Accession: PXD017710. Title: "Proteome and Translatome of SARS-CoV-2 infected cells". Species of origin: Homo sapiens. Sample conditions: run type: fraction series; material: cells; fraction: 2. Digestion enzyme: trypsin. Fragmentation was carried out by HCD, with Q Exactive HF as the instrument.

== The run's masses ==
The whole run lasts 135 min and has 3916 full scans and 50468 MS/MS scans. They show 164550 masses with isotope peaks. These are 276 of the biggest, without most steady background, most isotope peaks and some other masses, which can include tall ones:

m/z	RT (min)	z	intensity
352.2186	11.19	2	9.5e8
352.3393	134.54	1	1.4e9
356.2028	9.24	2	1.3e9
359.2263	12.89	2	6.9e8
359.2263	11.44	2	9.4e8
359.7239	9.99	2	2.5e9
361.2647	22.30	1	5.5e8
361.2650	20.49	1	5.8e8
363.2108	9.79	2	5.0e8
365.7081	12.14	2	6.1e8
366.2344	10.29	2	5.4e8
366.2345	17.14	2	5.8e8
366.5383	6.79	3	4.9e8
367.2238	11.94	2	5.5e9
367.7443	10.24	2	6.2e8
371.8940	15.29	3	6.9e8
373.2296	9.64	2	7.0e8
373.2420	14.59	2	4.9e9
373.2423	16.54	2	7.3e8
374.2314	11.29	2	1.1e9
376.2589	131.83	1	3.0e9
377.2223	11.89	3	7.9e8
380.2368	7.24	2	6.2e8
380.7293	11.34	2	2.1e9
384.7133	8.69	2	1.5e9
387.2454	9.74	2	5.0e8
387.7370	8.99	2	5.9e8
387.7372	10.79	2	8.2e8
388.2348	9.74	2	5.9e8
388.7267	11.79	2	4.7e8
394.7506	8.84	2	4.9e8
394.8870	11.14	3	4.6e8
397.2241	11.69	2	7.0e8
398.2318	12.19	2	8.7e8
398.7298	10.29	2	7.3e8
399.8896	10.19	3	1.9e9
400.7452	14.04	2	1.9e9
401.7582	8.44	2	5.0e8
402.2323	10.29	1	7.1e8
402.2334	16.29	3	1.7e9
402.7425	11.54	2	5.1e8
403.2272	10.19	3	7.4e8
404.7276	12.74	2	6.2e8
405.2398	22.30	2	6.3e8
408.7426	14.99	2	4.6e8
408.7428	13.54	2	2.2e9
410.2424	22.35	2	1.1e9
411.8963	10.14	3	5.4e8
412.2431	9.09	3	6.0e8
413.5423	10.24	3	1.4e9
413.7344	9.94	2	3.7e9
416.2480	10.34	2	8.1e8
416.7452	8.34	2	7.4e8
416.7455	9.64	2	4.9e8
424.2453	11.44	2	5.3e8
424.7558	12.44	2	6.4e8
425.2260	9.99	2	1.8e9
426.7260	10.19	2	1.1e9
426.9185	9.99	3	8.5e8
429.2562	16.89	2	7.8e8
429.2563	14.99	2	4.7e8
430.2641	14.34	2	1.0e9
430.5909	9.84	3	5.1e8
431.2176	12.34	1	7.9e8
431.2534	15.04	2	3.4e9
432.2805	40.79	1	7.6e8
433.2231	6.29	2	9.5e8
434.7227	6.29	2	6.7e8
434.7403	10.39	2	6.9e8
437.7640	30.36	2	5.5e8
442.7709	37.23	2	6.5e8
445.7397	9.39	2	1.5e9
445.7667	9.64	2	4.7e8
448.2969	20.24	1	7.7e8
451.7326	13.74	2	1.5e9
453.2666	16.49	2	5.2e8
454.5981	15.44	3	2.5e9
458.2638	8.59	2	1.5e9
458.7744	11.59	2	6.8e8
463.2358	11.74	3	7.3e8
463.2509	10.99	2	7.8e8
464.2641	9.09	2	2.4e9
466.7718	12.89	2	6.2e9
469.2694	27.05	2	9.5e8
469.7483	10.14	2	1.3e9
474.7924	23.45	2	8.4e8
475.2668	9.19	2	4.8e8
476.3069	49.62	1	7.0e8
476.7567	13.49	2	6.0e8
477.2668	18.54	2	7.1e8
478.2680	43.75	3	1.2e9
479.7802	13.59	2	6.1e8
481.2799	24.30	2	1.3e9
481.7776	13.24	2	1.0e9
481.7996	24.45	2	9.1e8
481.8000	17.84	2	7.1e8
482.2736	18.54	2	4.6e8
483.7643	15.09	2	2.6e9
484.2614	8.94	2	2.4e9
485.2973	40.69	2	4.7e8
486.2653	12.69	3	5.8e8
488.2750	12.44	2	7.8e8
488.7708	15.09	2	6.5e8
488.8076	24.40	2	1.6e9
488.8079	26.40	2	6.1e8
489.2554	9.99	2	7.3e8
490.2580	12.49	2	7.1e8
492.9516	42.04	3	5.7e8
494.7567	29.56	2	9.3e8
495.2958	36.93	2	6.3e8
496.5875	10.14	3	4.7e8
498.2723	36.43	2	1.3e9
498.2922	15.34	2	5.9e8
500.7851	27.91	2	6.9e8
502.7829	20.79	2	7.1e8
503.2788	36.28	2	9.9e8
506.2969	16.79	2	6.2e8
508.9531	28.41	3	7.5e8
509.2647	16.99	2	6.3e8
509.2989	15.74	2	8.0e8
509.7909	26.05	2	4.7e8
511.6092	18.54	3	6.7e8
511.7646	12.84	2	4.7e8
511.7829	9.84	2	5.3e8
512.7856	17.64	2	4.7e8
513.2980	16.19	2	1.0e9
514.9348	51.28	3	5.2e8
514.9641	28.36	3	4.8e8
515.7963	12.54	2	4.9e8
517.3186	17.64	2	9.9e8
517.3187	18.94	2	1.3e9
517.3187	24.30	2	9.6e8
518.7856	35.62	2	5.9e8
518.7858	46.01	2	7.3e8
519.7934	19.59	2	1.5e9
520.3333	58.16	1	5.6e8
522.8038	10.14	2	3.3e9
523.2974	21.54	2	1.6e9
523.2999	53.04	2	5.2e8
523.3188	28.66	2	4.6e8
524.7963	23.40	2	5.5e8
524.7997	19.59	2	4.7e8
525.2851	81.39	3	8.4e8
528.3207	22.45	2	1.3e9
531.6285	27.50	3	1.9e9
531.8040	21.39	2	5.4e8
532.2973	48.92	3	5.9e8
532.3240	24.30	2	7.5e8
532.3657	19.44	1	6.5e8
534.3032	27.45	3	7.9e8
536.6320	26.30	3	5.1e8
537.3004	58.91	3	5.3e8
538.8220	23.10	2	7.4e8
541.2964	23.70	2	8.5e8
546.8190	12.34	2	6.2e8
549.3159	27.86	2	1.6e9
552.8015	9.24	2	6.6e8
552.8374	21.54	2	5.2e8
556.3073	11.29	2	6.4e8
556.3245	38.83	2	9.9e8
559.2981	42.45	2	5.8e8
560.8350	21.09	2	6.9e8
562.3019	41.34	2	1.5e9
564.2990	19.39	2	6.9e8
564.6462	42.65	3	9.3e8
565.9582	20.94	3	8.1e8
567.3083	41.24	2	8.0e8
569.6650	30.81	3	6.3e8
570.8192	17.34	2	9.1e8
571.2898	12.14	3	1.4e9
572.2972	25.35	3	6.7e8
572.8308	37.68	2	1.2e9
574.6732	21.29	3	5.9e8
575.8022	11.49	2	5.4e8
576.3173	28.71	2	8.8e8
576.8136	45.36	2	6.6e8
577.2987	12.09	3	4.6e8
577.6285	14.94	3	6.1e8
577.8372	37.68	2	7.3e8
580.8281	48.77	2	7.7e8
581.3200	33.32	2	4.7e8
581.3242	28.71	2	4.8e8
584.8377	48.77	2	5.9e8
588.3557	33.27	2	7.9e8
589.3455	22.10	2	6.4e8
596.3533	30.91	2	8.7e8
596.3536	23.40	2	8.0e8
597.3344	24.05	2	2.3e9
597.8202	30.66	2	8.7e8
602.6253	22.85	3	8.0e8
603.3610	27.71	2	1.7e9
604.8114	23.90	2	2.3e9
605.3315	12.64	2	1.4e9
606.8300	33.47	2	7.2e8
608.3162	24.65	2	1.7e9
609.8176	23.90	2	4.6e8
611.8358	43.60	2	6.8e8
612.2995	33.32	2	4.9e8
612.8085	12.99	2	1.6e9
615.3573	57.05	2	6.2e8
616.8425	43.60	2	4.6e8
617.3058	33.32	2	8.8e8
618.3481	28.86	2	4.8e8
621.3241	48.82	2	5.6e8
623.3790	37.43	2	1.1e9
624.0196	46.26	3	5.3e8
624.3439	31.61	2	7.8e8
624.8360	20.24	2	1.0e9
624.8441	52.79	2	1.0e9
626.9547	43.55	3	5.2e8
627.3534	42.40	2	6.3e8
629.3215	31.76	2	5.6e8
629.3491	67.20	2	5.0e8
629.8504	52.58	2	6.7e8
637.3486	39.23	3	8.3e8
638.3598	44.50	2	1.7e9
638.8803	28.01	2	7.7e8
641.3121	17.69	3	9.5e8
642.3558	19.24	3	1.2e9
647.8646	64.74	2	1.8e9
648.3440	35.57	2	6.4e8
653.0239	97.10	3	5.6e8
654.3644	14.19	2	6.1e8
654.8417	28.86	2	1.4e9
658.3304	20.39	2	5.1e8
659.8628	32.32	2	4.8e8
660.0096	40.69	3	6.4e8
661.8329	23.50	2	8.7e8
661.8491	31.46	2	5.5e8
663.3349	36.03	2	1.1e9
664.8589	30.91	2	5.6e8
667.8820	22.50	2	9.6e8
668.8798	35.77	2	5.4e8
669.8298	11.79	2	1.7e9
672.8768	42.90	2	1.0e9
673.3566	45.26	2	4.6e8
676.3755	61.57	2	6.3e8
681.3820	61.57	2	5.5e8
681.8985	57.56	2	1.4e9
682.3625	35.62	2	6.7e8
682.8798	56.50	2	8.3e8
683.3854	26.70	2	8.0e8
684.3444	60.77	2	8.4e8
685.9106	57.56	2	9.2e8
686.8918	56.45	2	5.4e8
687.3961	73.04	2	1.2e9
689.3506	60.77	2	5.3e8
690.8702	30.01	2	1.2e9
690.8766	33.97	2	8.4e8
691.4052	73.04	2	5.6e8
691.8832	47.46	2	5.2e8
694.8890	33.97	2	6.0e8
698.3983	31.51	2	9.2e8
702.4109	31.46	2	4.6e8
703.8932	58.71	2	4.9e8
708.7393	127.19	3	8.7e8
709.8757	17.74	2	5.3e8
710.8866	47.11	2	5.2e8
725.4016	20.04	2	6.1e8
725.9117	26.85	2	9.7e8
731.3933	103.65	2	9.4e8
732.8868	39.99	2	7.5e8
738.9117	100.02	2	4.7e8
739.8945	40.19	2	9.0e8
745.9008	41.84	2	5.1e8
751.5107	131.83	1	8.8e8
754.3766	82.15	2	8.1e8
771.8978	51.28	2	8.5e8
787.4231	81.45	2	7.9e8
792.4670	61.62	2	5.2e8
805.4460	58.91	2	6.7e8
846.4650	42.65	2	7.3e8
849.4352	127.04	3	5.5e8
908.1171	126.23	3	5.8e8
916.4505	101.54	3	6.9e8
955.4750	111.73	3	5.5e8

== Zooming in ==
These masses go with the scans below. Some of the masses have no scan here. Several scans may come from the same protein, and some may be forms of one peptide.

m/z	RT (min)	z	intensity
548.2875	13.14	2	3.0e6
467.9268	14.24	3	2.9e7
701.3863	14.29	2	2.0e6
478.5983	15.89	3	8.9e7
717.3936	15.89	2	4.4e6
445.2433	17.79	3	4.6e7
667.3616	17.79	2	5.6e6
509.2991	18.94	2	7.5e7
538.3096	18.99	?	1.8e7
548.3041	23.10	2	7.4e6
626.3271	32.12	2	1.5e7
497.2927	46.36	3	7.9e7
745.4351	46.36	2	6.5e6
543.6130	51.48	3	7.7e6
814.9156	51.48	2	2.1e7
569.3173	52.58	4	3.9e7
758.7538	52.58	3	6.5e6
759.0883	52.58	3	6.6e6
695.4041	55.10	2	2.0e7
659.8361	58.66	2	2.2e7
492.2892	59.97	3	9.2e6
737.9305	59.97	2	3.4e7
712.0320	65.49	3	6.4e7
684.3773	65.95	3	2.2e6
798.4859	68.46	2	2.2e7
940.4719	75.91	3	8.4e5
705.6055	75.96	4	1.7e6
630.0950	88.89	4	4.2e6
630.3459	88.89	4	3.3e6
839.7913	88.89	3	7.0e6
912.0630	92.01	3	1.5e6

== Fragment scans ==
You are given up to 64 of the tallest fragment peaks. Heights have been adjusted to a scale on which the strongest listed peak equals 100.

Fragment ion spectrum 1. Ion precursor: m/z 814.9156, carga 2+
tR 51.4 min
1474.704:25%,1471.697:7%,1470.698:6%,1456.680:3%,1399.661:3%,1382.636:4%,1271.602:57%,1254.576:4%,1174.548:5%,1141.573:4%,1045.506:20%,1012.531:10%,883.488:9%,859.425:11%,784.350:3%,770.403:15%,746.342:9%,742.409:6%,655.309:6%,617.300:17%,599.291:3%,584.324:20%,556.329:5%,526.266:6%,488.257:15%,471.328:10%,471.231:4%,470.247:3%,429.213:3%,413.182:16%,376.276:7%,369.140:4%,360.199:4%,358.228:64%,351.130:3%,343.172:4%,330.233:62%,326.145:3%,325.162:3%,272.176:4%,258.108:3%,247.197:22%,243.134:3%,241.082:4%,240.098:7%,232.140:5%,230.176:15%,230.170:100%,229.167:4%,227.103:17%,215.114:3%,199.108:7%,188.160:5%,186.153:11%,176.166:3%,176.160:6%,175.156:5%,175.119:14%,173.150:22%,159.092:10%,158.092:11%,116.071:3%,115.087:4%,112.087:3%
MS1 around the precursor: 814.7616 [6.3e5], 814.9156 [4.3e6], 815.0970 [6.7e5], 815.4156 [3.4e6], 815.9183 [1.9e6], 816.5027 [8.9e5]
Fragment annotation:
- y1, 175.119
- y2, 232.140
- y3, 360.199
- y4, 488.257
- y5, 617.300
- y6, 746.342
- y7, 859.425
- y8, 1045.506
- y9, 1174.548
- y10, 1271.602
- b1, 358.228
- b3, 584.324
- b4, 770.403
- b5, 883.488
- b6, 1012.531
- b7, 1141.573
- y1-NH3, 158.092
- y2-NH3, 215.114
- y3-NH3, 343.172
- y4-H2O, 470.247
- y4-NH3, 471.231
- y5-H2O, 599.291
- y10-NH3, 1254.576
- a1, 330.233
- a3, 556.329
- a4, 742.409
- PE-CO internal, 199.108
- PE internal, 227.103
- EQ-H2O internal, 240.098
- LE internal, 243.134
- EQ internal, 258.108
- PEW internal, 413.182
- EWL internal, 429.213
- PEWL internal, 526.266
- PEWLE internal, 655.309
- PEWLEE internal, 784.350
- R-NH3 immonium, 112.087
- W immonium, 159.092
- cleaved tag, 230.170
Top candidate: [+229.1629]-QPEWLEEQQGR
Est. probability: 99%
From: Nuclear mitotic apparatus protein 1 (NUMA1, Q14980)

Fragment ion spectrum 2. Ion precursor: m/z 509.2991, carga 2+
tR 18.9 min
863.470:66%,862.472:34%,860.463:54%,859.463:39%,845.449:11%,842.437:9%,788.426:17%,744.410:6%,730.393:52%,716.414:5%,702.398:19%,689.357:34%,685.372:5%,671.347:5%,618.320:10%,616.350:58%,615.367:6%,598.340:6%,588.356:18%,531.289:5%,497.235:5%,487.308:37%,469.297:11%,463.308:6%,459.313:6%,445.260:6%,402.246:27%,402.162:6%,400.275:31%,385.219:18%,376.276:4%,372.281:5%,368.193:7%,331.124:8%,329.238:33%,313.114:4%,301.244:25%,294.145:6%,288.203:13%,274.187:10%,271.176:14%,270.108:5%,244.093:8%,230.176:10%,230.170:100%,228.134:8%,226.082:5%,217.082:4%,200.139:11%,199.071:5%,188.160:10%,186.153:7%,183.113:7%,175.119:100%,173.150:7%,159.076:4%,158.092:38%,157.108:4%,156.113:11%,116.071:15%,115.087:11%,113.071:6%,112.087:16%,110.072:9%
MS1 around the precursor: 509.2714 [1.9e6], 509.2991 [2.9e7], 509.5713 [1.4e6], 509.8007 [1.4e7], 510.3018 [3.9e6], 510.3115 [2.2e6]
Fragment annotation:
- y1, 175.119
- y2, 288.203
- y3, 402.246
- y4, 531.289
- y5, 618.320
- y6, 689.357
- b1, 329.238
- b2, 400.275
- b3, 487.308
- b4, 616.350
- b5, 730.393
- y1-H2O, 157.108
- y1-NH3, 158.092
- y2-NH3, 271.176
- y3-NH3, 385.219
- y6-H2O, 671.347
- b3-H2O, 469.297
- b4-H2O, 598.340
- a1, 301.244
- a2, 372.281
- a3, 459.313
- a4, 588.356
- a5, 702.398
- AS internal, 159.076
- SE-H2O internal, 199.071
- NL-CO internal, 200.139
- SE internal, 217.082
- EN-H2O internal, 226.082
- NL internal, 228.134
- EN internal, 244.093
- SEN-H2O internal, 313.114
- SEN internal, 331.124
- ASEN internal, 402.162
- R-NH3 immonium, 112.087
- cleaved tag, 230.170
Top candidate: [+229.1629]-VASENLR
Est. probability: 99%
From: Nuclear mitotic apparatus protein 1 (NUMA1, Q14980)

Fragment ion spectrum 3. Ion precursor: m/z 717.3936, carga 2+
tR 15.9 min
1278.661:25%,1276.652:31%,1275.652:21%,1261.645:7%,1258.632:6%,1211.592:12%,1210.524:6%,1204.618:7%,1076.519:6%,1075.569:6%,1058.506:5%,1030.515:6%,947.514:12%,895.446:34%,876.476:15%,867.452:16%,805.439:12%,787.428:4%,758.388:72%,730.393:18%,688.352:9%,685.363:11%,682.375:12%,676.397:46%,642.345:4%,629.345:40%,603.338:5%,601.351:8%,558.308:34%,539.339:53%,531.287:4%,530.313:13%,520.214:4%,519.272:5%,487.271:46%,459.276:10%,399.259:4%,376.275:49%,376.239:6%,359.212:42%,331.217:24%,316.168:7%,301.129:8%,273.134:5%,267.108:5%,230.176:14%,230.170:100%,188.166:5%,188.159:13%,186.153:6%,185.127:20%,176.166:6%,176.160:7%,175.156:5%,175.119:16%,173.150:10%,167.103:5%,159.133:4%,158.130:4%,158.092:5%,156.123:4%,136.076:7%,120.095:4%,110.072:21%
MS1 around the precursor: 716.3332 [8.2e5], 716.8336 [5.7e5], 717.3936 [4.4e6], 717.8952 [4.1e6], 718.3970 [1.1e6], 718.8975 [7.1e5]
Fragment annotation:
- y1, 376.275
- y2, 539.339
- y3, 676.397
- y4, 805.439
- y5, 876.476
- y6, 947.514
- y7, 1075.569
- b1, 359.212
- b2, 487.271
- b3, 558.308
- b4, 629.345
- b5, 758.388
- b6, 895.446
- b7, 1058.506
- y4-H2O, 787.428
- a1, 331.217
- a2, 459.276
- a3, 530.313
- a4, 601.351
- a5, 730.393
- a6, 867.452
- a7, 1030.515
- EH internal, 267.108
- HY-CO internal, 273.134
- HY internal, 301.129
- H immonium, 110.072
- Y immonium, 136.076
- cleaved tag, 230.170
Top candidate: [+229.1629]-EQAAEHYK[+229.1629]
Est. probability: 99%
From: Nuclear mitotic apparatus protein 1 (NUMA1, Q14980)

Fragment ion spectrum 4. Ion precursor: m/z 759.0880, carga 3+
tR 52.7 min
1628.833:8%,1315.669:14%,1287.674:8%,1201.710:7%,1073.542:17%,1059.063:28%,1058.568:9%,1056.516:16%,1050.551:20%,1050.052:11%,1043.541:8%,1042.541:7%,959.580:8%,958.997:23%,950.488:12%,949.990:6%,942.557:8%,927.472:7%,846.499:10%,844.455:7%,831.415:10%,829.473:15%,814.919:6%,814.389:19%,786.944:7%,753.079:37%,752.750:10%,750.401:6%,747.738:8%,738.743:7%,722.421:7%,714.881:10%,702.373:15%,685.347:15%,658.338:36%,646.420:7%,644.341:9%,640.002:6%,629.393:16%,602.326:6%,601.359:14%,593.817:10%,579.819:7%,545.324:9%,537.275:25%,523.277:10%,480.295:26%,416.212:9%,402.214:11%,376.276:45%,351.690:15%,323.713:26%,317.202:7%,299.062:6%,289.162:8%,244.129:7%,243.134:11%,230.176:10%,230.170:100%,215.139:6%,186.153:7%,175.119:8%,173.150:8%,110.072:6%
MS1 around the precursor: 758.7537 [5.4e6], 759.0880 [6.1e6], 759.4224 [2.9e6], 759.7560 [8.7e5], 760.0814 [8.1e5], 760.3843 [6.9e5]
Fragment annotation:
- y1, 376.276
- y3, 646.420
- y3++, 323.713
- y5, 846.499
- y6, 959.580
- y6++, 480.295
- y8, 1201.710
- y8++, 601.359
- y10++, 722.421
- y11++, 786.944
- y12++, 844.455
- b1, 317.202
- b4, 702.373
- b4++, 351.690
- b5, 831.415
- b5++, 416.212
- b7, 1073.542
- b7++, 537.275
- b8++, 593.817
- b9, 1315.669
- b9++, 658.338
- b10++, 714.881
- b11++, 750.401
- b12, 1628.833
- b12++, 814.919
- b14++, 949.990
- y3-NH3, 629.393
- y5-NH3, 829.473
- y6-NH3, 942.557
- b4-NH3, 685.347
- b5-NH3, 814.389
- b6-NH3, 927.472
- b7-NH3, 1056.516
- a9, 1287.674
- prec-H2O+++, 752.750
- prec-NH3+++, 753.079
- EL-CO internal, 215.139
- EL internal, 243.134
- cleaved tag, 230.170
- b14++ M+1, 950.488
Top candidate: [+229.1629]-SNRDELELELAENRK[+229.1629] with an M+1 precursor
Est. probability: 99%
From: Nuclear mitotic apparatus protein 1 (NUMA1, Q14980)

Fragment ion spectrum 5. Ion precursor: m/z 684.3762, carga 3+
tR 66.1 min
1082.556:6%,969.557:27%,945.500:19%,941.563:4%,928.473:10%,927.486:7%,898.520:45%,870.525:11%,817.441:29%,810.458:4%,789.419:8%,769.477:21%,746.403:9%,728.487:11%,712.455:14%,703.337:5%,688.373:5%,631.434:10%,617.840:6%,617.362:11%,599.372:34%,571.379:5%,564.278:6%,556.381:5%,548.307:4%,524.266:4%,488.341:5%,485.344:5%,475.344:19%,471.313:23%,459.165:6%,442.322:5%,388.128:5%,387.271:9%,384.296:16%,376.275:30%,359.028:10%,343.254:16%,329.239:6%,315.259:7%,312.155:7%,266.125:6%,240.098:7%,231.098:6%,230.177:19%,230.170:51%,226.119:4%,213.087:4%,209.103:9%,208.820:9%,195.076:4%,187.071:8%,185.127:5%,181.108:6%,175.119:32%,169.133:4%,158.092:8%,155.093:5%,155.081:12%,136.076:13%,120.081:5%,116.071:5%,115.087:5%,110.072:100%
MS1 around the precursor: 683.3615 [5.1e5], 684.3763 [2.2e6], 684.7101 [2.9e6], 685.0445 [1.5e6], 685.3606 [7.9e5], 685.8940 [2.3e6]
Fragment annotation:
- y1, 175.119
- y3, 387.271
- y5, 617.362
- y6, 746.403
- y7, 817.441
- y8, 945.500
- y9, 1082.556
- b1, 343.254
- b2, 471.313
- b3, 599.372
- b4, 712.455
- b5, 769.477
- b6, 898.520
- b7, 969.557
- b9++, 617.840
- y1-NH3, 158.092
- y8-H2O, 927.486
- y8-NH3, 928.473
- a1, 315.259
- a3, 571.379
- a6, 870.525
- a7, 941.563
- AH-CO internal, 181.108
- GE internal, 187.071
- AH internal, 209.103
- ET-H2O internal, 213.087
- ET internal, 231.098
- HQ internal, 266.125
- H immonium, 110.072
- cleaved tag, 230.170
Top candidate: [+229.1629]-LQQLGEAHQAETEVLR
Est. probability: 99%
From: Nuclear mitotic apparatus protein 1 (NUMA1, Q14980)

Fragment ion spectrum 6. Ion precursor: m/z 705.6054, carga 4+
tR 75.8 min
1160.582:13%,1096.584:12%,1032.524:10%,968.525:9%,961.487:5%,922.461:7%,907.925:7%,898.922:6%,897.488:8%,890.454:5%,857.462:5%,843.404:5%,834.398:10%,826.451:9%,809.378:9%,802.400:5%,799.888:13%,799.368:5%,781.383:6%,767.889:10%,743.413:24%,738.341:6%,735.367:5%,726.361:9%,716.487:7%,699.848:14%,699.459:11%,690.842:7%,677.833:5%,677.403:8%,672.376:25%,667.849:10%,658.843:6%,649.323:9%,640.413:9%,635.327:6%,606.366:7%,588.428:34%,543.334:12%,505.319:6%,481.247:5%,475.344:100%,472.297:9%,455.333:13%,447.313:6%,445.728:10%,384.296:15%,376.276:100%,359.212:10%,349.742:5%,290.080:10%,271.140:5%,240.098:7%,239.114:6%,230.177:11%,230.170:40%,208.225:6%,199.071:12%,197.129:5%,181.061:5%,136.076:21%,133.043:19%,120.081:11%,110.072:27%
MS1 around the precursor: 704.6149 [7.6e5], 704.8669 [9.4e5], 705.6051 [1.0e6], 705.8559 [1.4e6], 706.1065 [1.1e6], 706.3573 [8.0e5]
Fragment annotation:
- y1, 376.276
- y2, 475.344
- y3, 588.428
- y4, 716.487
- b1, 359.212
- b2, 472.297
- b3, 543.334
- b4, 672.376
- b5, 743.413
- b6, 890.454
- b7, 961.487
- b8, 1032.524
- b9, 1160.582
- b10++, 649.323
- b11++, 699.848
- b12++, 735.367
- b13++, 799.888
- b14++, 843.404
- b15++, 907.925
- y4-NH3, 699.459
- b6-CH4SO, 826.451
- b7-CH4SO, 897.488
- b8-CH4SO, 968.525
- b9-CH4SO, 1096.584
- b11-H2O++, 690.842
- b12-H2O++, 726.361
- b14-H2O++, 834.398
- b15-H2O++, 898.922
- HT internal, 239.114
- AAQ internal, 271.140
- EC[+57.0215] internal, 290.080
- H immonium, 110.072
- C(cam) immonium, 133.043
- cleaved tag, 230.170
Top candidate: [+229.1629]-ELAEAM[+15.9949]AAQHTAESEC[+57.0215]EQLVK[+229.1629]
Est. probability: 99%
From: Nuclear mitotic apparatus protein 1 (NUMA1, Q14980)

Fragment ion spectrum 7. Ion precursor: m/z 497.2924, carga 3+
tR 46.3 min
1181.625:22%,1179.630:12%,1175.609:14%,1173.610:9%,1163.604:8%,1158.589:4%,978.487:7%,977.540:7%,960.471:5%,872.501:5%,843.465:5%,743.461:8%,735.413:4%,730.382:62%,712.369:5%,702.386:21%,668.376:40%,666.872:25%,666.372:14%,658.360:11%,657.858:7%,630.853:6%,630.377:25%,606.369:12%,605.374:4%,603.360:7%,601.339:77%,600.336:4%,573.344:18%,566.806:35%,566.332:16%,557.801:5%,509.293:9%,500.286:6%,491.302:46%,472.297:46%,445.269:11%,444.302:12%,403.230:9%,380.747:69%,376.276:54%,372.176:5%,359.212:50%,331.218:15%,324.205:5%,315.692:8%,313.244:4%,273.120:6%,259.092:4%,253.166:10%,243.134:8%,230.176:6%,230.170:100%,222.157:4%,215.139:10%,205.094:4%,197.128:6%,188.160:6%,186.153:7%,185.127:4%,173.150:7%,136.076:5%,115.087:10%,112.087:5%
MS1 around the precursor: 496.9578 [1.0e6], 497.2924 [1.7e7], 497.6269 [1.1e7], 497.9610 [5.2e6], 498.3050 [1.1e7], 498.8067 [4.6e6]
Fragment annotation:
- y1, 376.276
- y2, 491.302
- y3++, 324.205
- y4++, 380.747
- y5++, 445.269
- y7++, 566.332
- b1, 359.212
- b2, 472.297
- b3, 601.339
- b4, 730.382
- b5, 843.465
- b6++, 500.286
- b7++, 557.801
- y3-NH3, 630.377
- y3-NH3++, 315.692
- y4-NH3, 743.461
- y5-NH3, 872.501
- b4-H2O, 712.369
- a1, 331.218
- a2, 444.302
- a3, 573.344
- a4, 702.386
- LE-CO internal, 215.139
- LE internal, 243.134
- EE internal, 259.092
- LEE internal, 372.176
- R-NH3 immonium, 112.087
- cleaved tag, 230.170
Top candidate: [+229.1629]-ELEELRDK[+229.1629]
Est. probability: 99%
From: Nuclear mitotic apparatus protein 1 (NUMA1, Q14980)

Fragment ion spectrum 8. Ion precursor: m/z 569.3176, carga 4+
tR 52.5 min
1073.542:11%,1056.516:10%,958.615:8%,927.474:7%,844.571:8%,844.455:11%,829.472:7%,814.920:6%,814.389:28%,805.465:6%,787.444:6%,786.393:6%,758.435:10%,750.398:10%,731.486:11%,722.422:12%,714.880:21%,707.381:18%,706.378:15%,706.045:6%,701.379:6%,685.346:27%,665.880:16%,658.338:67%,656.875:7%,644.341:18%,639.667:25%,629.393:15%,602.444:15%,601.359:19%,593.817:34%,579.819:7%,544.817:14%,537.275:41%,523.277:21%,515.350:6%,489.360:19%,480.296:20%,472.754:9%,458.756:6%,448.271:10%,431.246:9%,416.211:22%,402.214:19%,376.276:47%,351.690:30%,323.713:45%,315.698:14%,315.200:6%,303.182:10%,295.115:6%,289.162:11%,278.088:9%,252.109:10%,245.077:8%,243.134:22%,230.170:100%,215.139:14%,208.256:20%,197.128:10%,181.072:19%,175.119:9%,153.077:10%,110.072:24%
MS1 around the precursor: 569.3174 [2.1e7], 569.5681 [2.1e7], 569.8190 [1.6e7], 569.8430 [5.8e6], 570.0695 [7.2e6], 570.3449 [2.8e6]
Fragment annotation:
- y1, 376.276
- y3++, 323.713
- y6++, 480.296
- y7++, 544.817
- y8++, 601.359
- y9++, 665.880
- y10++, 722.422
- y12++, 844.455
- b2, 431.246
- b4++, 351.690
- b5++, 416.211
- b6++, 472.754
- b7, 1073.542
- b7++, 537.275
- b8++, 593.817
- b9++, 658.338
- b10++, 714.880
- b11++, 750.398
- b12++, 814.920
- y2-NH3, 515.350
- y3-NH3, 629.393
- y3-NH3++, 315.200
- y4-NH3, 758.435
- y5-NH3, 829.472
- y9-H2O++, 656.875
- b4-NH3, 685.346
- b5-NH3, 814.389
- b6-NH3, 927.474
- b7-NH3, 1056.516
- EL-CO internal, 215.139
- EL internal, 243.134
- DE internal, 245.077
- cleaved tag, 230.170
Top candidate: [+229.1629]-SNRDELELELAENRK[+229.1629]
Est. probability: 99%
From: Nuclear mitotic apparatus protein 1 (NUMA1, Q14980)

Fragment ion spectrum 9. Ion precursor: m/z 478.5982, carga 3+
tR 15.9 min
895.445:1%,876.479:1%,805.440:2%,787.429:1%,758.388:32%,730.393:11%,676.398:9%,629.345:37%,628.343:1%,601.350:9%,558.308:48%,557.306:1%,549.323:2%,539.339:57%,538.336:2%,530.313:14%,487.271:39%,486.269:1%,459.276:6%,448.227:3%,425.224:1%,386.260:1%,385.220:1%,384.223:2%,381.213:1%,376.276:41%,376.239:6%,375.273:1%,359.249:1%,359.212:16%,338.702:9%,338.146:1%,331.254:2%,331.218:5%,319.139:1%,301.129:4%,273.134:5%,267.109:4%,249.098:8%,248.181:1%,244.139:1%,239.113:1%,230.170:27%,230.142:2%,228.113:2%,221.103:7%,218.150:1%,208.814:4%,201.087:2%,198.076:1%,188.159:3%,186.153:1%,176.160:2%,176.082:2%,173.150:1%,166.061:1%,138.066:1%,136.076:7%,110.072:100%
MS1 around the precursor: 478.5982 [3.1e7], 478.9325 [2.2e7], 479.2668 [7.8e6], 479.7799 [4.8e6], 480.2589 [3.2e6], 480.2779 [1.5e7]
Same neutral mass as scan 3, at another charge and at about the same time. Recurring here: scan 3's b4, b5, b6, y1, y2, y3, y4 and y5.
Fragment annotation:
- y1, 376.276
- y2, 539.339
- y3, 676.398
- y3++, 338.702
- y4, 805.440
- y5, 876.479
- b1, 359.212
- b2, 487.271
- b3, 558.308
- b4, 629.345
- b5, 758.388
- b6, 895.445
- b6++, 448.227
- y1-NH3, 359.249
- y4-H2O, 787.429
- a1, 331.218
- a2, 459.276
- a3, 530.313
- a4, 601.350
- a5, 730.393
- AE internal, 201.087
- EH-CO internal, 239.113
- EH-H2O internal, 249.098
- EH internal, 267.109
- HY-CO internal, 273.134
- HY internal, 301.129
- AEH internal, 338.146
- H immonium, 110.072
- Y immonium, 136.076
- cleaved tag, 230.170
Top candidate: [+229.1629]-EQAAEHYK[+229.1629]
Est. probability: 99%
From: Nuclear mitotic apparatus protein 1 (NUMA1, Q14980)

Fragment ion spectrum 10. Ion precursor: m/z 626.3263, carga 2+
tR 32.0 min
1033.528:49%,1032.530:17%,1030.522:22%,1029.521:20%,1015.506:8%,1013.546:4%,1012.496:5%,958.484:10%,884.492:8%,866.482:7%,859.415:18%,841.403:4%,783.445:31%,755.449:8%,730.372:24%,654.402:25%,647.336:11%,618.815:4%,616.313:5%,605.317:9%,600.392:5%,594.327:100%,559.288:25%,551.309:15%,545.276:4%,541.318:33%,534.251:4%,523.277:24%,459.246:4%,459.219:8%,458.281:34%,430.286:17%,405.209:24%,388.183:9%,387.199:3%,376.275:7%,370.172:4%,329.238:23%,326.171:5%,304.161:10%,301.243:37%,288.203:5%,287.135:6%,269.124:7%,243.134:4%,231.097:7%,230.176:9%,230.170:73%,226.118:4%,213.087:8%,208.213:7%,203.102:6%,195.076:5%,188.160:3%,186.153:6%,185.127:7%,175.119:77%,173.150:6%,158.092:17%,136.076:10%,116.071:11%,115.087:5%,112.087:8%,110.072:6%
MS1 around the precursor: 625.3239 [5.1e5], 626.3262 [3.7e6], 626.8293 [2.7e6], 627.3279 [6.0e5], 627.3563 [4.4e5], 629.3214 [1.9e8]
Fragment annotation:
- y1, 175.119
- y2, 304.161
- y3, 405.209
- y4, 534.251
- y5, 647.336
- b1, 329.238
- b2, 458.281
- b3, 605.317
- y1-NH3, 158.092
- y2-NH3, 287.135
- y3-H2O, 387.199
- y3-NH3, 388.183
- y6-CH4SO, 730.372
- y7-CH4SO, 859.415
- b3-CH4SO, 541.318
- b4-CH4SO, 654.402
- b5-CH4SO, 783.445
- b6-CH4SO, 884.492
- a1, 301.243
- a2, 430.286
- prec-CH4SO++, 594.327
- R-NH3 immonium, 112.087
- cleaved tag, 230.170
Top candidate: [+229.1629]-VEM[+15.9949]LETER
Est. probability: 99%
From: Nuclear mitotic apparatus protein 1 (NUMA1, Q14980)

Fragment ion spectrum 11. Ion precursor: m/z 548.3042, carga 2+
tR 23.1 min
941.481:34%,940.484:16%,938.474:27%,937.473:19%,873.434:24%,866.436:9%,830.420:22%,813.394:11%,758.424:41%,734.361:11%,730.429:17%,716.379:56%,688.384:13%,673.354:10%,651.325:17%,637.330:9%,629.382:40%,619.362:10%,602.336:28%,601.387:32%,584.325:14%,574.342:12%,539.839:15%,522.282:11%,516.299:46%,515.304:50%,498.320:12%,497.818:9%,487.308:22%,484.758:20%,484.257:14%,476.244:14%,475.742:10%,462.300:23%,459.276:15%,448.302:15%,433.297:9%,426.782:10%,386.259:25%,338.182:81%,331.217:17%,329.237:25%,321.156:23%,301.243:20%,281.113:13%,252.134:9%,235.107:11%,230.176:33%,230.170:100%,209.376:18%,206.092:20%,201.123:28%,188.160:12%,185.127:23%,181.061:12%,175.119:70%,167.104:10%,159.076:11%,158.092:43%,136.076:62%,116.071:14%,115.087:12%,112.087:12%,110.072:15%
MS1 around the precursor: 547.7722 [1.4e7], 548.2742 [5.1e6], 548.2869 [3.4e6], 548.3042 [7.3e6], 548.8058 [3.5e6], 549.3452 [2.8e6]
Fragment annotation:
- y1, 175.119
- y2, 338.182
- y5, 637.330
- b1, 331.217
- b2, 459.276
- b3, 516.299
- b4, 629.382
- b5, 758.424
- y1-NH3, 158.092
- y2-NH3, 321.156
- a4, 601.387
- a5, 730.429
- R-NH3 immonium, 112.087
- Y immonium, 136.076
- cleaved tag, 230.170
Top candidate: [+229.1629]-TQGLEYR
Est. probability: 99%
From: Zinc finger and BTB domain-containing protein 7B (ZBTB7B, O15156)

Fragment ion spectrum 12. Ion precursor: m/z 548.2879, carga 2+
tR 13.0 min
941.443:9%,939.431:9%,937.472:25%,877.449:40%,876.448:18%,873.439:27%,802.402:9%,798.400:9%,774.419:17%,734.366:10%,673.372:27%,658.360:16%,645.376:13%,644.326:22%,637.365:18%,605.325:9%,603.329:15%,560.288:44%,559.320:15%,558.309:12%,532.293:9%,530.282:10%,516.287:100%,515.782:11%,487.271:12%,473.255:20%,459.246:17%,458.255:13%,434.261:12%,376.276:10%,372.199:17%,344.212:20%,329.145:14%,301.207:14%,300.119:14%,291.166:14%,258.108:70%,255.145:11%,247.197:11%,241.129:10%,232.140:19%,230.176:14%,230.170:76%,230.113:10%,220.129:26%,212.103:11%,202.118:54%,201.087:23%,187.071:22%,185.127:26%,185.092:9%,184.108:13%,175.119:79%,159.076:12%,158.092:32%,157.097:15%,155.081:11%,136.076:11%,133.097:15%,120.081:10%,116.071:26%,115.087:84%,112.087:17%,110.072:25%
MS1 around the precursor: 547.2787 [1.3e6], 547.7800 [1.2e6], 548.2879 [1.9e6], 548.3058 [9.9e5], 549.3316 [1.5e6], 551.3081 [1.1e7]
Fragment annotation:
- y1, 175.119
- b1, 344.212
- b2, 473.255
- b3, 560.288
- b4, 673.372
- b5, 774.419
- y1-NH3, 158.092
- y5-CH4SO, 559.320
- a3, 532.293
- a4, 645.376
- prec-CH4SO++, 516.287
- R-NH3 immonium, 112.087
- cleaved tag, 230.170
Top candidate: [+229.1629]-NESLTM[+15.9949]R
Est. probability: 98%
From: Nuclear mitotic apparatus protein 1 (NUMA1, Q14980)

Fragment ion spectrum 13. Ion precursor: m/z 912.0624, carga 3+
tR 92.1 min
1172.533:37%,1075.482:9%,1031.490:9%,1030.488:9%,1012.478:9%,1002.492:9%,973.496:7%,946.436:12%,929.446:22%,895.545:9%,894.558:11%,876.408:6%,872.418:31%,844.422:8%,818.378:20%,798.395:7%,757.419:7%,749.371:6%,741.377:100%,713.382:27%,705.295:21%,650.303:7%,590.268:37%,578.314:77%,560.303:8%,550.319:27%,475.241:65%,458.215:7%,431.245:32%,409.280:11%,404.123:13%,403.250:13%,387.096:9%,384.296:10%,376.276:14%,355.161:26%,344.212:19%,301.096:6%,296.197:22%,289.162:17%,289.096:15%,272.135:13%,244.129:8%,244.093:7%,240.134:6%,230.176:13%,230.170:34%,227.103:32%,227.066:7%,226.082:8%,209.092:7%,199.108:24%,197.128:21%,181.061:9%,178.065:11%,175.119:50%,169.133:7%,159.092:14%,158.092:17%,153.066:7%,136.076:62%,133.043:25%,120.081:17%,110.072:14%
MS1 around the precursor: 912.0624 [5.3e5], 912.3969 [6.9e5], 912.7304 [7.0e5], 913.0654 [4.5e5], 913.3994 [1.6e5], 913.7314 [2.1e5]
Fragment annotation:
- y1, 175.119
- y2, 289.162
- y3, 475.241
- y4, 590.268
- y5, 705.295
- y6, 818.378
- y7, 946.436
- y8, 1075.482
- y9, 1172.533
- b1, 344.212
- b2, 431.245
- b3, 578.314
- b4, 741.377
- b5, 872.418
- b6, 929.446
- b7, 1030.488
- y1-NH3, 158.092
- y2-NH3, 272.135
- y3-NH3, 458.215
- b3-H2O, 560.303
- b7-H2O, 1012.478
- a2, 403.250
- a3, 550.319
- a4, 713.382
- a5, 844.422
- a7, 1002.492
- EP-CO internal, 199.108
- EP-H2O internal, 209.092
- EP internal, 227.103
- QD internal, 244.093
- C[+57.0215]Q internal, 289.096
- PEQ internal, 355.161
- C[+57.0215]QD internal, 404.123
- F immonium, 120.081
- C(cam) immonium, 133.043
- Y immonium, 136.076
- W immonium, 159.092
- cleaved tag, 230.170
- b7 M+1, 1031.490
Top candidate: [+229.1629]-NSFYMGTC[+57.0215]QDEPEQLDDWNR
Est. probability: 99%
From: Nuclear mitotic apparatus protein 1 (NUMA1, Q14980)

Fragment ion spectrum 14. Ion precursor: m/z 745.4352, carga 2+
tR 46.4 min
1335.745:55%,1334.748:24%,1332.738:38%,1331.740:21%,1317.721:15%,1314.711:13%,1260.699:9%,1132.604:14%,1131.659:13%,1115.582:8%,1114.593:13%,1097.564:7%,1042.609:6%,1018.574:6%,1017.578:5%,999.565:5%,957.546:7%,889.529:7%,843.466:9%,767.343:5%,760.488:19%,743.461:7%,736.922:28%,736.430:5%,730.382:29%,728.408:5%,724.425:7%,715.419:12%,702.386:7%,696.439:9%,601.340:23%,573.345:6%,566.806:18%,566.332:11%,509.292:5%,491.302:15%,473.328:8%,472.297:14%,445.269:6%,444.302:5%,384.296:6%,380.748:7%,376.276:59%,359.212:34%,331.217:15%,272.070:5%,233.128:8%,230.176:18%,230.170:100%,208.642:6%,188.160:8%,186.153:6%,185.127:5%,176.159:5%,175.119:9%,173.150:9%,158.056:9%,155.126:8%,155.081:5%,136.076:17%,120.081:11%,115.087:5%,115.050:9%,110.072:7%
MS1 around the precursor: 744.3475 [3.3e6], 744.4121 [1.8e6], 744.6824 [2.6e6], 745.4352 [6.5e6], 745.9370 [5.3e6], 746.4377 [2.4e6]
The same neutral mass as scan 7, at another charge and at about the same time. Shared peaks include scan 7's b3, b4, b5, y1, y2, y4++, y5++ and y7++.
Fragment annotation:
- y1, 376.276
- y2, 491.302
- y4, 760.488
- y4++, 380.748
- y5, 889.529
- y5++, 445.269
- y6, 1018.574
- y7, 1131.659
- y7++, 566.332
- b1, 359.212
- b2, 472.297
- b3, 601.340
- b4, 730.382
- b5, 843.466
- b6, 999.565
- b7, 1114.593
- y4-NH3, 743.461
- b7-NH3, 1097.564
- a1, 331.217
- a2, 444.302
- a3, 573.345
- a4, 702.386
- prec-H2O++, 736.430
- prec-NH3++, 736.922
- cleaved tag, 230.170
Top candidate: [+229.1629]-ELEELRDK[+229.1629]
Est. probability: 99%
From: Nuclear mitotic apparatus protein 1 (NUMA1, Q14980)

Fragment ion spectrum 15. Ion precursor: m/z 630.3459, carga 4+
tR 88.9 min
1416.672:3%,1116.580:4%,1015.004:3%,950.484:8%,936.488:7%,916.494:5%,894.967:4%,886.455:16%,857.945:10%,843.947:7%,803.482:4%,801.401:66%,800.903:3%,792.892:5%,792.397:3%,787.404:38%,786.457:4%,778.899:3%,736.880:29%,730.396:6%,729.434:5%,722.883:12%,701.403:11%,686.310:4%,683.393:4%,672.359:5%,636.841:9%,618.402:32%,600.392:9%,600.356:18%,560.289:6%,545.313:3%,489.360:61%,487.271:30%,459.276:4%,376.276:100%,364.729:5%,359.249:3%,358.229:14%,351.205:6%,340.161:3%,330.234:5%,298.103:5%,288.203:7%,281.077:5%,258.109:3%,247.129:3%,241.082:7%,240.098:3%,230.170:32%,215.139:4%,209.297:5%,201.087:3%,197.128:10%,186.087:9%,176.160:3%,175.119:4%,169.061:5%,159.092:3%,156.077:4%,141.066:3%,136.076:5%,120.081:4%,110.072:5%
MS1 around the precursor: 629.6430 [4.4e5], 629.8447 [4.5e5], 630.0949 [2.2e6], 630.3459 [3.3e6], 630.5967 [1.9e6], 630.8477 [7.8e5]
Fragment annotation:
- y1, 376.276
- y2, 489.360
- y3, 618.402
- y5, 803.482
- b1, 358.229
- b2, 487.271
- b3, 600.356
- b4, 701.403
- b6, 916.494
- b8, 1116.580
- b9++, 636.841
- b10++, 672.359
- b11++, 736.880
- b12++, 801.401
- b13++, 857.945
- b14++, 886.455
- b15++, 950.484
- b16++, 1015.004
- y1-NH3, 359.249
- y3-H2O, 600.392
- y4-NH3, 729.434
- y4-H2O++, 364.729
- y5-NH3, 786.457
- b4-H2O, 683.393
- b12-H2O++, 792.397
- b12-NH3++, 792.892
- a1, 330.234
- a2, 459.276
- GQ internal, 186.087
- LT-H2O internal, 197.128
- AE internal, 201.087
- LT internal, 215.139
- QE-H2O internal, 240.098
- QE internal, 258.109
- cleaved tag, 230.170
Top candidate: [+229.1629]-QELTSQAERAEELGQELK[+229.1629] with an M+1 precursor
Est. probability: 99%
From: Nuclear mitotic apparatus protein 1 (NUMA1, Q14980)

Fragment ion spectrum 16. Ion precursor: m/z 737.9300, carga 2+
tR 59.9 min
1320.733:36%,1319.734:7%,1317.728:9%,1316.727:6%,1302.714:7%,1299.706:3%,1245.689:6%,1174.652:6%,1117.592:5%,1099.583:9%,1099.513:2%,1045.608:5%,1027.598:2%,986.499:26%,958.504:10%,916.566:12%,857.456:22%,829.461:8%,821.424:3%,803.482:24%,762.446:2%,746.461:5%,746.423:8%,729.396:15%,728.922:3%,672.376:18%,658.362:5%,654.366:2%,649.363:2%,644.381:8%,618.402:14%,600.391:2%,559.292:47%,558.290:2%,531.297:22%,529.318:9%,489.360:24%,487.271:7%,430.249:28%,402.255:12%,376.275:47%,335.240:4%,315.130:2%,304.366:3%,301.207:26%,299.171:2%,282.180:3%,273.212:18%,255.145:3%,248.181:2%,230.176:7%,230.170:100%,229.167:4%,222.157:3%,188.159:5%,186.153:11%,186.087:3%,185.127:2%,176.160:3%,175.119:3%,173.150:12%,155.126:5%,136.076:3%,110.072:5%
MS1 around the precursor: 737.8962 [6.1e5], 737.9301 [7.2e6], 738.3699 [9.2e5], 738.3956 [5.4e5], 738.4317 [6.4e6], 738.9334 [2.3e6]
Fragment annotation:
- y1, 376.275
- y2, 489.360
- y3, 618.402
- y4, 746.461
- y5, 803.482
- y6, 916.566
- y7, 1045.608
- y8, 1174.652
- b1, 301.207
- b2, 430.249
- b3, 559.292
- b4, 672.376
- b5, 729.396
- b6, 857.456
- b7, 986.499
- b8, 1099.583
- y3-H2O, 600.391
- y7-H2O, 1027.598
- b4-H2O, 654.366
- a1, 273.212
- a2, 402.255
- a3, 531.297
- a4, 644.381
- a6, 829.461
- a7, 958.504
- prec-H2O++, 728.922
- GQ internal, 186.087
- LGQ internal, 299.171
- GQE internal, 315.130
- cleaved tag, 230.170
Top candidate: [+229.1629]-AEELGQELK[+229.1629]
Est. probability: 99%
From: Nuclear mitotic apparatus protein 1 (NUMA1, Q14980)
Probably mixed in: [+229.1629]-ALDEYYDK[+229.1629] (2+, m/z 737.90): b3 529.318, b4 658.362, b5 821.424, b7 1099.513

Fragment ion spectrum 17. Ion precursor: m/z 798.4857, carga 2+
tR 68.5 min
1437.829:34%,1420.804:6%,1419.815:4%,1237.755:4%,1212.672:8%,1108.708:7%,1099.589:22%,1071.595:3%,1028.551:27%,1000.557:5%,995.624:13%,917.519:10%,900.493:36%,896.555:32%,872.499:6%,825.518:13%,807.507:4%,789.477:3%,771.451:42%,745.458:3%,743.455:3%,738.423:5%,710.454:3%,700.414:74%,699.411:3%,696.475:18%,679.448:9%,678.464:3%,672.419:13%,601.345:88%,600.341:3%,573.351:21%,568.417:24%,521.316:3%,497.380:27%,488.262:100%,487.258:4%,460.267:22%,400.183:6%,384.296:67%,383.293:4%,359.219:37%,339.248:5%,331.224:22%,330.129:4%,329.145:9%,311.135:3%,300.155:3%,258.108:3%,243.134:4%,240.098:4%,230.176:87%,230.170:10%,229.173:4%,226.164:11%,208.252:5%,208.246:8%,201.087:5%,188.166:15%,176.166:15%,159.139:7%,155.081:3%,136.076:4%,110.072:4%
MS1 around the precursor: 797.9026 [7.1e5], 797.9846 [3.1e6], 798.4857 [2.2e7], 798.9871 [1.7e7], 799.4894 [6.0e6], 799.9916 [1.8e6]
Fragment annotation:
- y4, 995.624
- y5, 1108.708
- y6, 1237.755
- b1, 359.219
- b2, 488.262
- b3, 601.345
- a1, 331.224
- a2, 460.267
- a3, 573.351
- prec-H2O++, 789.477
- cleaved tag, 230.170
Top candidate: [+229.1629]-EELDK[+229.1629]FK[+229.1629]
Est. probability: 65%
From: Tight junction-associated protein 1 (TJAP1, Q5JTD0), if the peptide is right

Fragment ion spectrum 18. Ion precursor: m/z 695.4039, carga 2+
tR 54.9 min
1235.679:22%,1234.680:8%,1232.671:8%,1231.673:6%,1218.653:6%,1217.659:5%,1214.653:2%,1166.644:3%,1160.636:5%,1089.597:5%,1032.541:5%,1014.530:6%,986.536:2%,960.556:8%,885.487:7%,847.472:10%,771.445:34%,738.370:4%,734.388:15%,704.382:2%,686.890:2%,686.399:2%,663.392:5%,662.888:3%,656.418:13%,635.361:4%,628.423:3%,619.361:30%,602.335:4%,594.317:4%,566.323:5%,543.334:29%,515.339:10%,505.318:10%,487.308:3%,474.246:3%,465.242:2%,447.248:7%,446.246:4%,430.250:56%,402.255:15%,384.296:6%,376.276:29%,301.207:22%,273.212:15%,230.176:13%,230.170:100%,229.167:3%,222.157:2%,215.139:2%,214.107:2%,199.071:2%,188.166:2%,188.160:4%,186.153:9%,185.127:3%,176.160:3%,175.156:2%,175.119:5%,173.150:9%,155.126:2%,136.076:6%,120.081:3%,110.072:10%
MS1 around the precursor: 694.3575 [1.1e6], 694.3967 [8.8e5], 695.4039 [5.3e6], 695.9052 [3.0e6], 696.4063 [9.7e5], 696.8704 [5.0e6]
Fragment annotation:
- y1, 376.276
- y2, 505.318
- y3, 619.361
- y4, 734.388
- y5, 847.472
- y6, 960.556
- y7, 1089.597
- b1, 301.207
- b2, 430.250
- b3, 543.334
- b4, 656.418
- b5, 771.445
- b6, 885.487
- b7, 1014.530
- y2-H2O, 487.308
- y3-NH3, 602.335
- a1, 273.212
- a2, 402.255
- a3, 515.339
- a4, 628.423
- a7, 986.536
- prec-H2O++, 686.399
- prec-NH3++, 686.890
- cleaved tag, 230.170
Top candidate: [+229.1629]-AELLDNEK[+229.1629]
Est. probability: 99%
From: Calcyclin-binding protein (CACYBP, Q9HB71)

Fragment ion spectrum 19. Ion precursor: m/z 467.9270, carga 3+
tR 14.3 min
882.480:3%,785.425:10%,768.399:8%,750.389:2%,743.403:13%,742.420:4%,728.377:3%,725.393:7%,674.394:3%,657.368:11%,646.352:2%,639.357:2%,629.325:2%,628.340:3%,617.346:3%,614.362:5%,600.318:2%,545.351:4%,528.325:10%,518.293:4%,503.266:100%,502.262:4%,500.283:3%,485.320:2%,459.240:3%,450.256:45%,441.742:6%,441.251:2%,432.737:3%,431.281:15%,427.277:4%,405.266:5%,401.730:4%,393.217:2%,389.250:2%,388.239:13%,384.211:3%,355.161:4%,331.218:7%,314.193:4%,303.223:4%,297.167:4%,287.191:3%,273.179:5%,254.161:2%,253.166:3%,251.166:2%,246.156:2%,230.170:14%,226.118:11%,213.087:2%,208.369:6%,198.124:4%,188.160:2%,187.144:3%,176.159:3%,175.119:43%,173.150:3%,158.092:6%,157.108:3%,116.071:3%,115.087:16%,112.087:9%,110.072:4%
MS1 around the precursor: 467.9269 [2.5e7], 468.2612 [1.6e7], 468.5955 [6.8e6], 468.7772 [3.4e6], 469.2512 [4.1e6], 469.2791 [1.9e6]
Fragment annotation:
- y1, 175.119
- y4, 545.351
- y4++, 273.179
- y5, 674.394
- y6++, 401.730
- y7++, 450.256
- b1, 331.218
- b2, 388.239
- b3, 503.266
- b4, 600.318
- b5, 728.377
- y1-H2O, 157.108
- y1-NH3, 158.092
- y2-NH3, 314.193
- y3-NH3, 427.277
- y4-NH3, 528.325
- y5-NH3, 657.368
- y6-NH3, 785.425
- y6-NH3++, 393.217
- y7-NH3, 882.480
- y7-H2O++, 441.251
- y7-NH3++, 441.742
- a1, 303.223
- PQ-CO internal, 198.124
- DP internal, 213.087
- PQ internal, 226.118
- PQE internal, 355.161
- ETLR internal, 500.283
- PQETLR internal, 725.393
- R-NH3 immonium, 112.087
- cleaved tag, 230.170
Top candidate: [+229.1629]-TGDPQETLRR
Est. probability: 99%
From: Nuclear mitotic apparatus protein 1 (NUMA1, Q14980)

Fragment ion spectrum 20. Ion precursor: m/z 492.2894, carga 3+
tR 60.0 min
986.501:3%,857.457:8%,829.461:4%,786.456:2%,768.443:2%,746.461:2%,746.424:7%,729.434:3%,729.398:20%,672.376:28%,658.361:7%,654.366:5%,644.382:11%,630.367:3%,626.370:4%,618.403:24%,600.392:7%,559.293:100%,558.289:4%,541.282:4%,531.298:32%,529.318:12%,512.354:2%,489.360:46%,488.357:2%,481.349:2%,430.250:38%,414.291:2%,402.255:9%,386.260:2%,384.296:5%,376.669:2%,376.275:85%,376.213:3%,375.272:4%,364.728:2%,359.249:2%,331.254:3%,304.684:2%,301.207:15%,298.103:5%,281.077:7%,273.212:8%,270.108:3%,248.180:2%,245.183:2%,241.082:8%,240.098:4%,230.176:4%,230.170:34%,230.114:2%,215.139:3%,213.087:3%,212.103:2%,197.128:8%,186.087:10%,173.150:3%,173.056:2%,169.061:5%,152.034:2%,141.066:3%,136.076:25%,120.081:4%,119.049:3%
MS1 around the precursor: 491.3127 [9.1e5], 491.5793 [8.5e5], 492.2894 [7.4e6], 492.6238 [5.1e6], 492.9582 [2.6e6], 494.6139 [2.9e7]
The same neutral mass as scan 16, at another charge and at about the same time. Shared peaks include scan 16's b4, b5, b6, b7, y1, y2, y3 and y4.
Fragment annotation:
- y1, 376.275
- y2, 489.360
- y2++, 245.183
- y3, 618.403
- y4, 746.461
- b1, 301.207
- b2, 430.250
- b3, 559.293
- b4, 672.376
- b5, 729.398
- b6, 857.457
- b7, 986.501
- y1-NH3, 359.249
- y3-H2O, 600.392
- y4-NH3, 729.434
- y4-H2O++, 364.728
- y5-NH3, 786.456
- b3-H2O, 541.282
- b4-H2O, 654.366
- a1, 273.212
- a2, 402.255
- a3, 531.298
- a4, 644.382
- a6, 829.461
- GQ internal, 186.087
- cleaved tag, 230.170
Top candidate: [+229.1629]-AEELGQELK[+229.1629]
Est. probability: 99%
From: Nuclear mitotic apparatus protein 1 (NUMA1, Q14980)

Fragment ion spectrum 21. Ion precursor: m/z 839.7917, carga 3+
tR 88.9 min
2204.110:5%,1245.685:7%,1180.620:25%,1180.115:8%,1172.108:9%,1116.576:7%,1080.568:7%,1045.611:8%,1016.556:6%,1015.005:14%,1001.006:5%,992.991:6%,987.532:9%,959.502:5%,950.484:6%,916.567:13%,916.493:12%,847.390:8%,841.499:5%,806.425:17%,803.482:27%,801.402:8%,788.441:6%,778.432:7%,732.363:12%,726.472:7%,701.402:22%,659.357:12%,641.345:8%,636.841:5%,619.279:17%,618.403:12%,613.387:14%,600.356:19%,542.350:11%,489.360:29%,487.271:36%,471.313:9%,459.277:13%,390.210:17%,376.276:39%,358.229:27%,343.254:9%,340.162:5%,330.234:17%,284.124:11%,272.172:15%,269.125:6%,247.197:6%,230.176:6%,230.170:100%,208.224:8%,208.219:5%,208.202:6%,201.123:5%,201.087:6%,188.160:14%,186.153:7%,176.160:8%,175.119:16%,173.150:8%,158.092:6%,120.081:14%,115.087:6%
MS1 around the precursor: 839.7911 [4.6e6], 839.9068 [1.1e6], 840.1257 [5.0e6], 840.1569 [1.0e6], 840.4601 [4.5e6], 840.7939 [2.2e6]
Relative to scan 20, this peptide measures about 1042.51 Da heavier. The peaks in common include that scan's y1, y2 and y3.
Fragment annotation:
- y1, 376.276
- y2, 489.360
- y3, 618.403
- y5, 803.482
- y6, 916.567
- y7, 1045.611
- y9, 1245.685
- y15++, 959.502
- y17++, 1080.568
- b1, 358.229
- b2, 487.271
- b3, 600.356
- b4, 701.402
- b5, 788.441
- b6, 916.493
- b7, 987.532
- b8, 1116.576
- b9++, 636.841
- b12++, 801.402
- b15++, 950.484
- b16++, 1015.005
- a1, 330.234
- a2, 459.277
- AE internal, 201.087
- cleaved tag, 230.170
Top candidate: [+229.1629]-QELTSQAERAEELGQELK[+229.1629]
Est. probability: 99%
From: Nuclear mitotic apparatus protein 1 (NUMA1, Q14980)
Probably mixed in: [+229.1629]-LQAALDDEEAGGRPAMEPGNGSLDLGGDSAGR (4+, m/z 839.66): y1 175.119, y4 390.210, b2 471.313, b3 542.350, b4 613.387, y7 619.279, b5 726.472, y8 732.363, b6 841.499, y9 847.390

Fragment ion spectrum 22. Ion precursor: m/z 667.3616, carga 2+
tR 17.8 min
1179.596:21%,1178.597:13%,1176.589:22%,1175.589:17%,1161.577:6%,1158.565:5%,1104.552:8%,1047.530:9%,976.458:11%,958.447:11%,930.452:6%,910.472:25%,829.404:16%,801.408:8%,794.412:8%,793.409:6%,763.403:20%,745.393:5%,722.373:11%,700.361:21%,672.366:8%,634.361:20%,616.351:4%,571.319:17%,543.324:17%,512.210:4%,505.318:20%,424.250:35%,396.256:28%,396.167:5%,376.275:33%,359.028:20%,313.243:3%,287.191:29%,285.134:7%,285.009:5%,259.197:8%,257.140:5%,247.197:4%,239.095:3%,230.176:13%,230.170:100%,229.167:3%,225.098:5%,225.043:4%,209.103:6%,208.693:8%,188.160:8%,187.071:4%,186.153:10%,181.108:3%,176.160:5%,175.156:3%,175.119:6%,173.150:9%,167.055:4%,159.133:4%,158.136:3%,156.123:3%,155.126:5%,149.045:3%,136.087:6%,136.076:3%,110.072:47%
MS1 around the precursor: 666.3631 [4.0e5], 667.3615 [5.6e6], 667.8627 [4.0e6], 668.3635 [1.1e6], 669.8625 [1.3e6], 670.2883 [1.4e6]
Fragment annotation:
- y1, 376.275
- y2, 505.318
- y3, 634.361
- y4, 763.403
- y5, 910.472
- y6, 1047.530
- b1, 287.191
- b2, 424.250
- b3, 571.319
- b4, 700.361
- b5, 829.404
- b6, 958.447
- y3-H2O, 616.351
- y4-H2O, 745.393
- a1, 259.197
- a2, 396.256
- a3, 543.324
- a4, 672.366
- a5, 801.408
- a6, 930.452
- HF-CO internal, 257.140
- HF internal, 285.134
- H immonium, 110.072
- cleaved tag, 230.170
Top candidate: [+229.1629]-GHFEEEK[+229.1629]
Est. probability: 99%
From: Nuclear mitotic apparatus protein 1 (NUMA1, Q14980)

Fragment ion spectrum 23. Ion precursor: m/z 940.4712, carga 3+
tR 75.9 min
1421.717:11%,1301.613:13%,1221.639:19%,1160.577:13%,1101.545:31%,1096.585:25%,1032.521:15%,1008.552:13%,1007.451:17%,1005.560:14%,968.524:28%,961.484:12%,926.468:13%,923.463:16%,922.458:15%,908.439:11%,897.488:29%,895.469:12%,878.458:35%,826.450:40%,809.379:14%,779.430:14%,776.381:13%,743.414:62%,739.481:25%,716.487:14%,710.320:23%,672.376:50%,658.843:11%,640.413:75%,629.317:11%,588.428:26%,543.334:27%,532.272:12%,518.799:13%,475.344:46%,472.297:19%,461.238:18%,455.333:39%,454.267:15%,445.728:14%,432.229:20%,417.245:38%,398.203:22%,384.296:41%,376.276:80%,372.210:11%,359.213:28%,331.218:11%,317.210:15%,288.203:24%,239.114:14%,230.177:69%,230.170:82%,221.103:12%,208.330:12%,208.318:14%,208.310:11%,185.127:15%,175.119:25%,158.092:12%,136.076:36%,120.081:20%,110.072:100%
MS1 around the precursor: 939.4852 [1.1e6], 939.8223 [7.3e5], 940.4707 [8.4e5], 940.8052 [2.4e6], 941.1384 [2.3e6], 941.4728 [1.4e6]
The same neutral mass as scan 6, at another charge and at about the same time. The peaks in common include scan 6's b5, b7, b8, b9, y1, y2, y3 and y4.
Fragment annotation:
- y1, 376.276
- y2, 475.344
- y3, 588.428
- y4, 716.487
- y6, 1005.560
- y8, 1221.639
- y10, 1421.717
- b1, 359.213
- b2, 472.297
- b3, 543.334
- b4, 672.376
- b5, 743.414
- b7, 961.484
- b8, 1032.521
- b9, 1160.577
- b6-CH4SO, 826.450
- b7-CH4SO, 897.488
- b8-CH4SO, 968.524
- b9-CH4SO, 1096.585
- a1, 331.218
- H immonium, 110.072
- cleaved tag, 230.170
Top candidate: [+229.1629]-ELAEAM[+15.9949]AAQHTAESEC[+57.0215]EQLVK[+229.1629]
Est. probability: 99%
From: Nuclear mitotic apparatus protein 1 (NUMA1, Q14980)

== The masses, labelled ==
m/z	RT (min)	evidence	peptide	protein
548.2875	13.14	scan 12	[+229.1629]-NESLTM[+15.9949]R	NUMA1
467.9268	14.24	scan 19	[+229.1629]-TGDPQETLRR	NUMA1
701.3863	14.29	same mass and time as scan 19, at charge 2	[+229.1629]-TGDPQETLRR	NUMA1
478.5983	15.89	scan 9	[+229.1629]-EQAAEHYK[+229.1629]	NUMA1
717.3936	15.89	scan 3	[+229.1629]-EQAAEHYK[+229.1629]	NUMA1
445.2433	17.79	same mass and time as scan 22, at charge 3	[+229.1629]-GHFEEEK[+229.1629]	NUMA1
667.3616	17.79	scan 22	[+229.1629]-GHFEEEK[+229.1629]	NUMA1
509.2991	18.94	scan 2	[+229.1629]-VASENLR	NUMA1
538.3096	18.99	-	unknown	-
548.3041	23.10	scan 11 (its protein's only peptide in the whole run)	[+229.1629]-TQGLEYR	ZBTB7B (rests on one peptide)
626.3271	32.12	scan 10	[+229.1629]-VEM[+15.9949]LETER	NUMA1
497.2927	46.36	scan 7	[+229.1629]-ELEELRDK[+229.1629]	NUMA1
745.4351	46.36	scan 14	[+229.1629]-ELEELRDK[+229.1629]	NUMA1
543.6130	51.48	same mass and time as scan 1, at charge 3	[+229.1629]-QPEWLEEQQGR	NUMA1
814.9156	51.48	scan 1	[+229.1629]-QPEWLEEQQGR	NUMA1
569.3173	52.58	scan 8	[+229.1629]-SNRDELELELAENRK[+229.1629]	NUMA1
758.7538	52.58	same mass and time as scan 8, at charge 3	[+229.1629]-SNRDELELELAENRK[+229.1629]	NUMA1
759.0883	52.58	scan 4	[+229.1629]-SNRDELELELAENRK[+229.1629] with an M+1 precursor	NUMA1
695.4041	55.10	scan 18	[+229.1629]-AELLDNEK[+229.1629]	CACYBP
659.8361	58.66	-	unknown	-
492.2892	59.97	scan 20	[+229.1629]-AEELGQELK[+229.1629]	NUMA1
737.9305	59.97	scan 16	[+229.1629]-AEELGQELK[+229.1629]	NUMA1
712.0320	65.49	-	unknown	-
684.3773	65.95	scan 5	[+229.1629]-LQQLGEAHQAETEVLR	NUMA1
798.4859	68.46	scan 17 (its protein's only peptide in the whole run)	[+229.1629]-EELDK[+229.1629]FK[+229.1629] (uncertain)	TJAP1, if the peptide is right (rests on one peptide)
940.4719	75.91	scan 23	[+229.1629]-ELAEAM[+15.9949]AAQHTAESEC[+57.0215]EQLVK[+229.1629]	NUMA1
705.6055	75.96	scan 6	[+229.1629]-ELAEAM[+15.9949]AAQHTAESEC[+57.0215]EQLVK[+229.1629]	NUMA1
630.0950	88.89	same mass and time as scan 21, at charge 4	[+229.1629]-QELTSQAERAEELGQELK[+229.1629]	NUMA1
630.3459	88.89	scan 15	[+229.1629]-QELTSQAERAEELGQELK[+229.1629] with an M+1 precursor	NUMA1
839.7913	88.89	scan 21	[+229.1629]-QELTSQAERAEELGQELK[+229.1629]	NUMA1
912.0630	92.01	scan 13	[+229.1629]-NSFYMGTC[+57.0215]QDEPEQLDDWNR	NUMA1

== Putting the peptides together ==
- Scans 1, 2, 3, 4, 5, 6, 7, 8, 9, 10, 12, 13, 14, 15, 16, 19, 20, 21, 22 and 23: 14 peptides of Nuclear mitotic apparatus protein 1 (NUMA1, Q14980). These scans cover residues 228-242, 277-291, 436-443, 455-461, 771-786, 788-808, 948-958, 1306-1330, 1604-1611, 1900-1919 and 1958-1967 of its 2115 residues.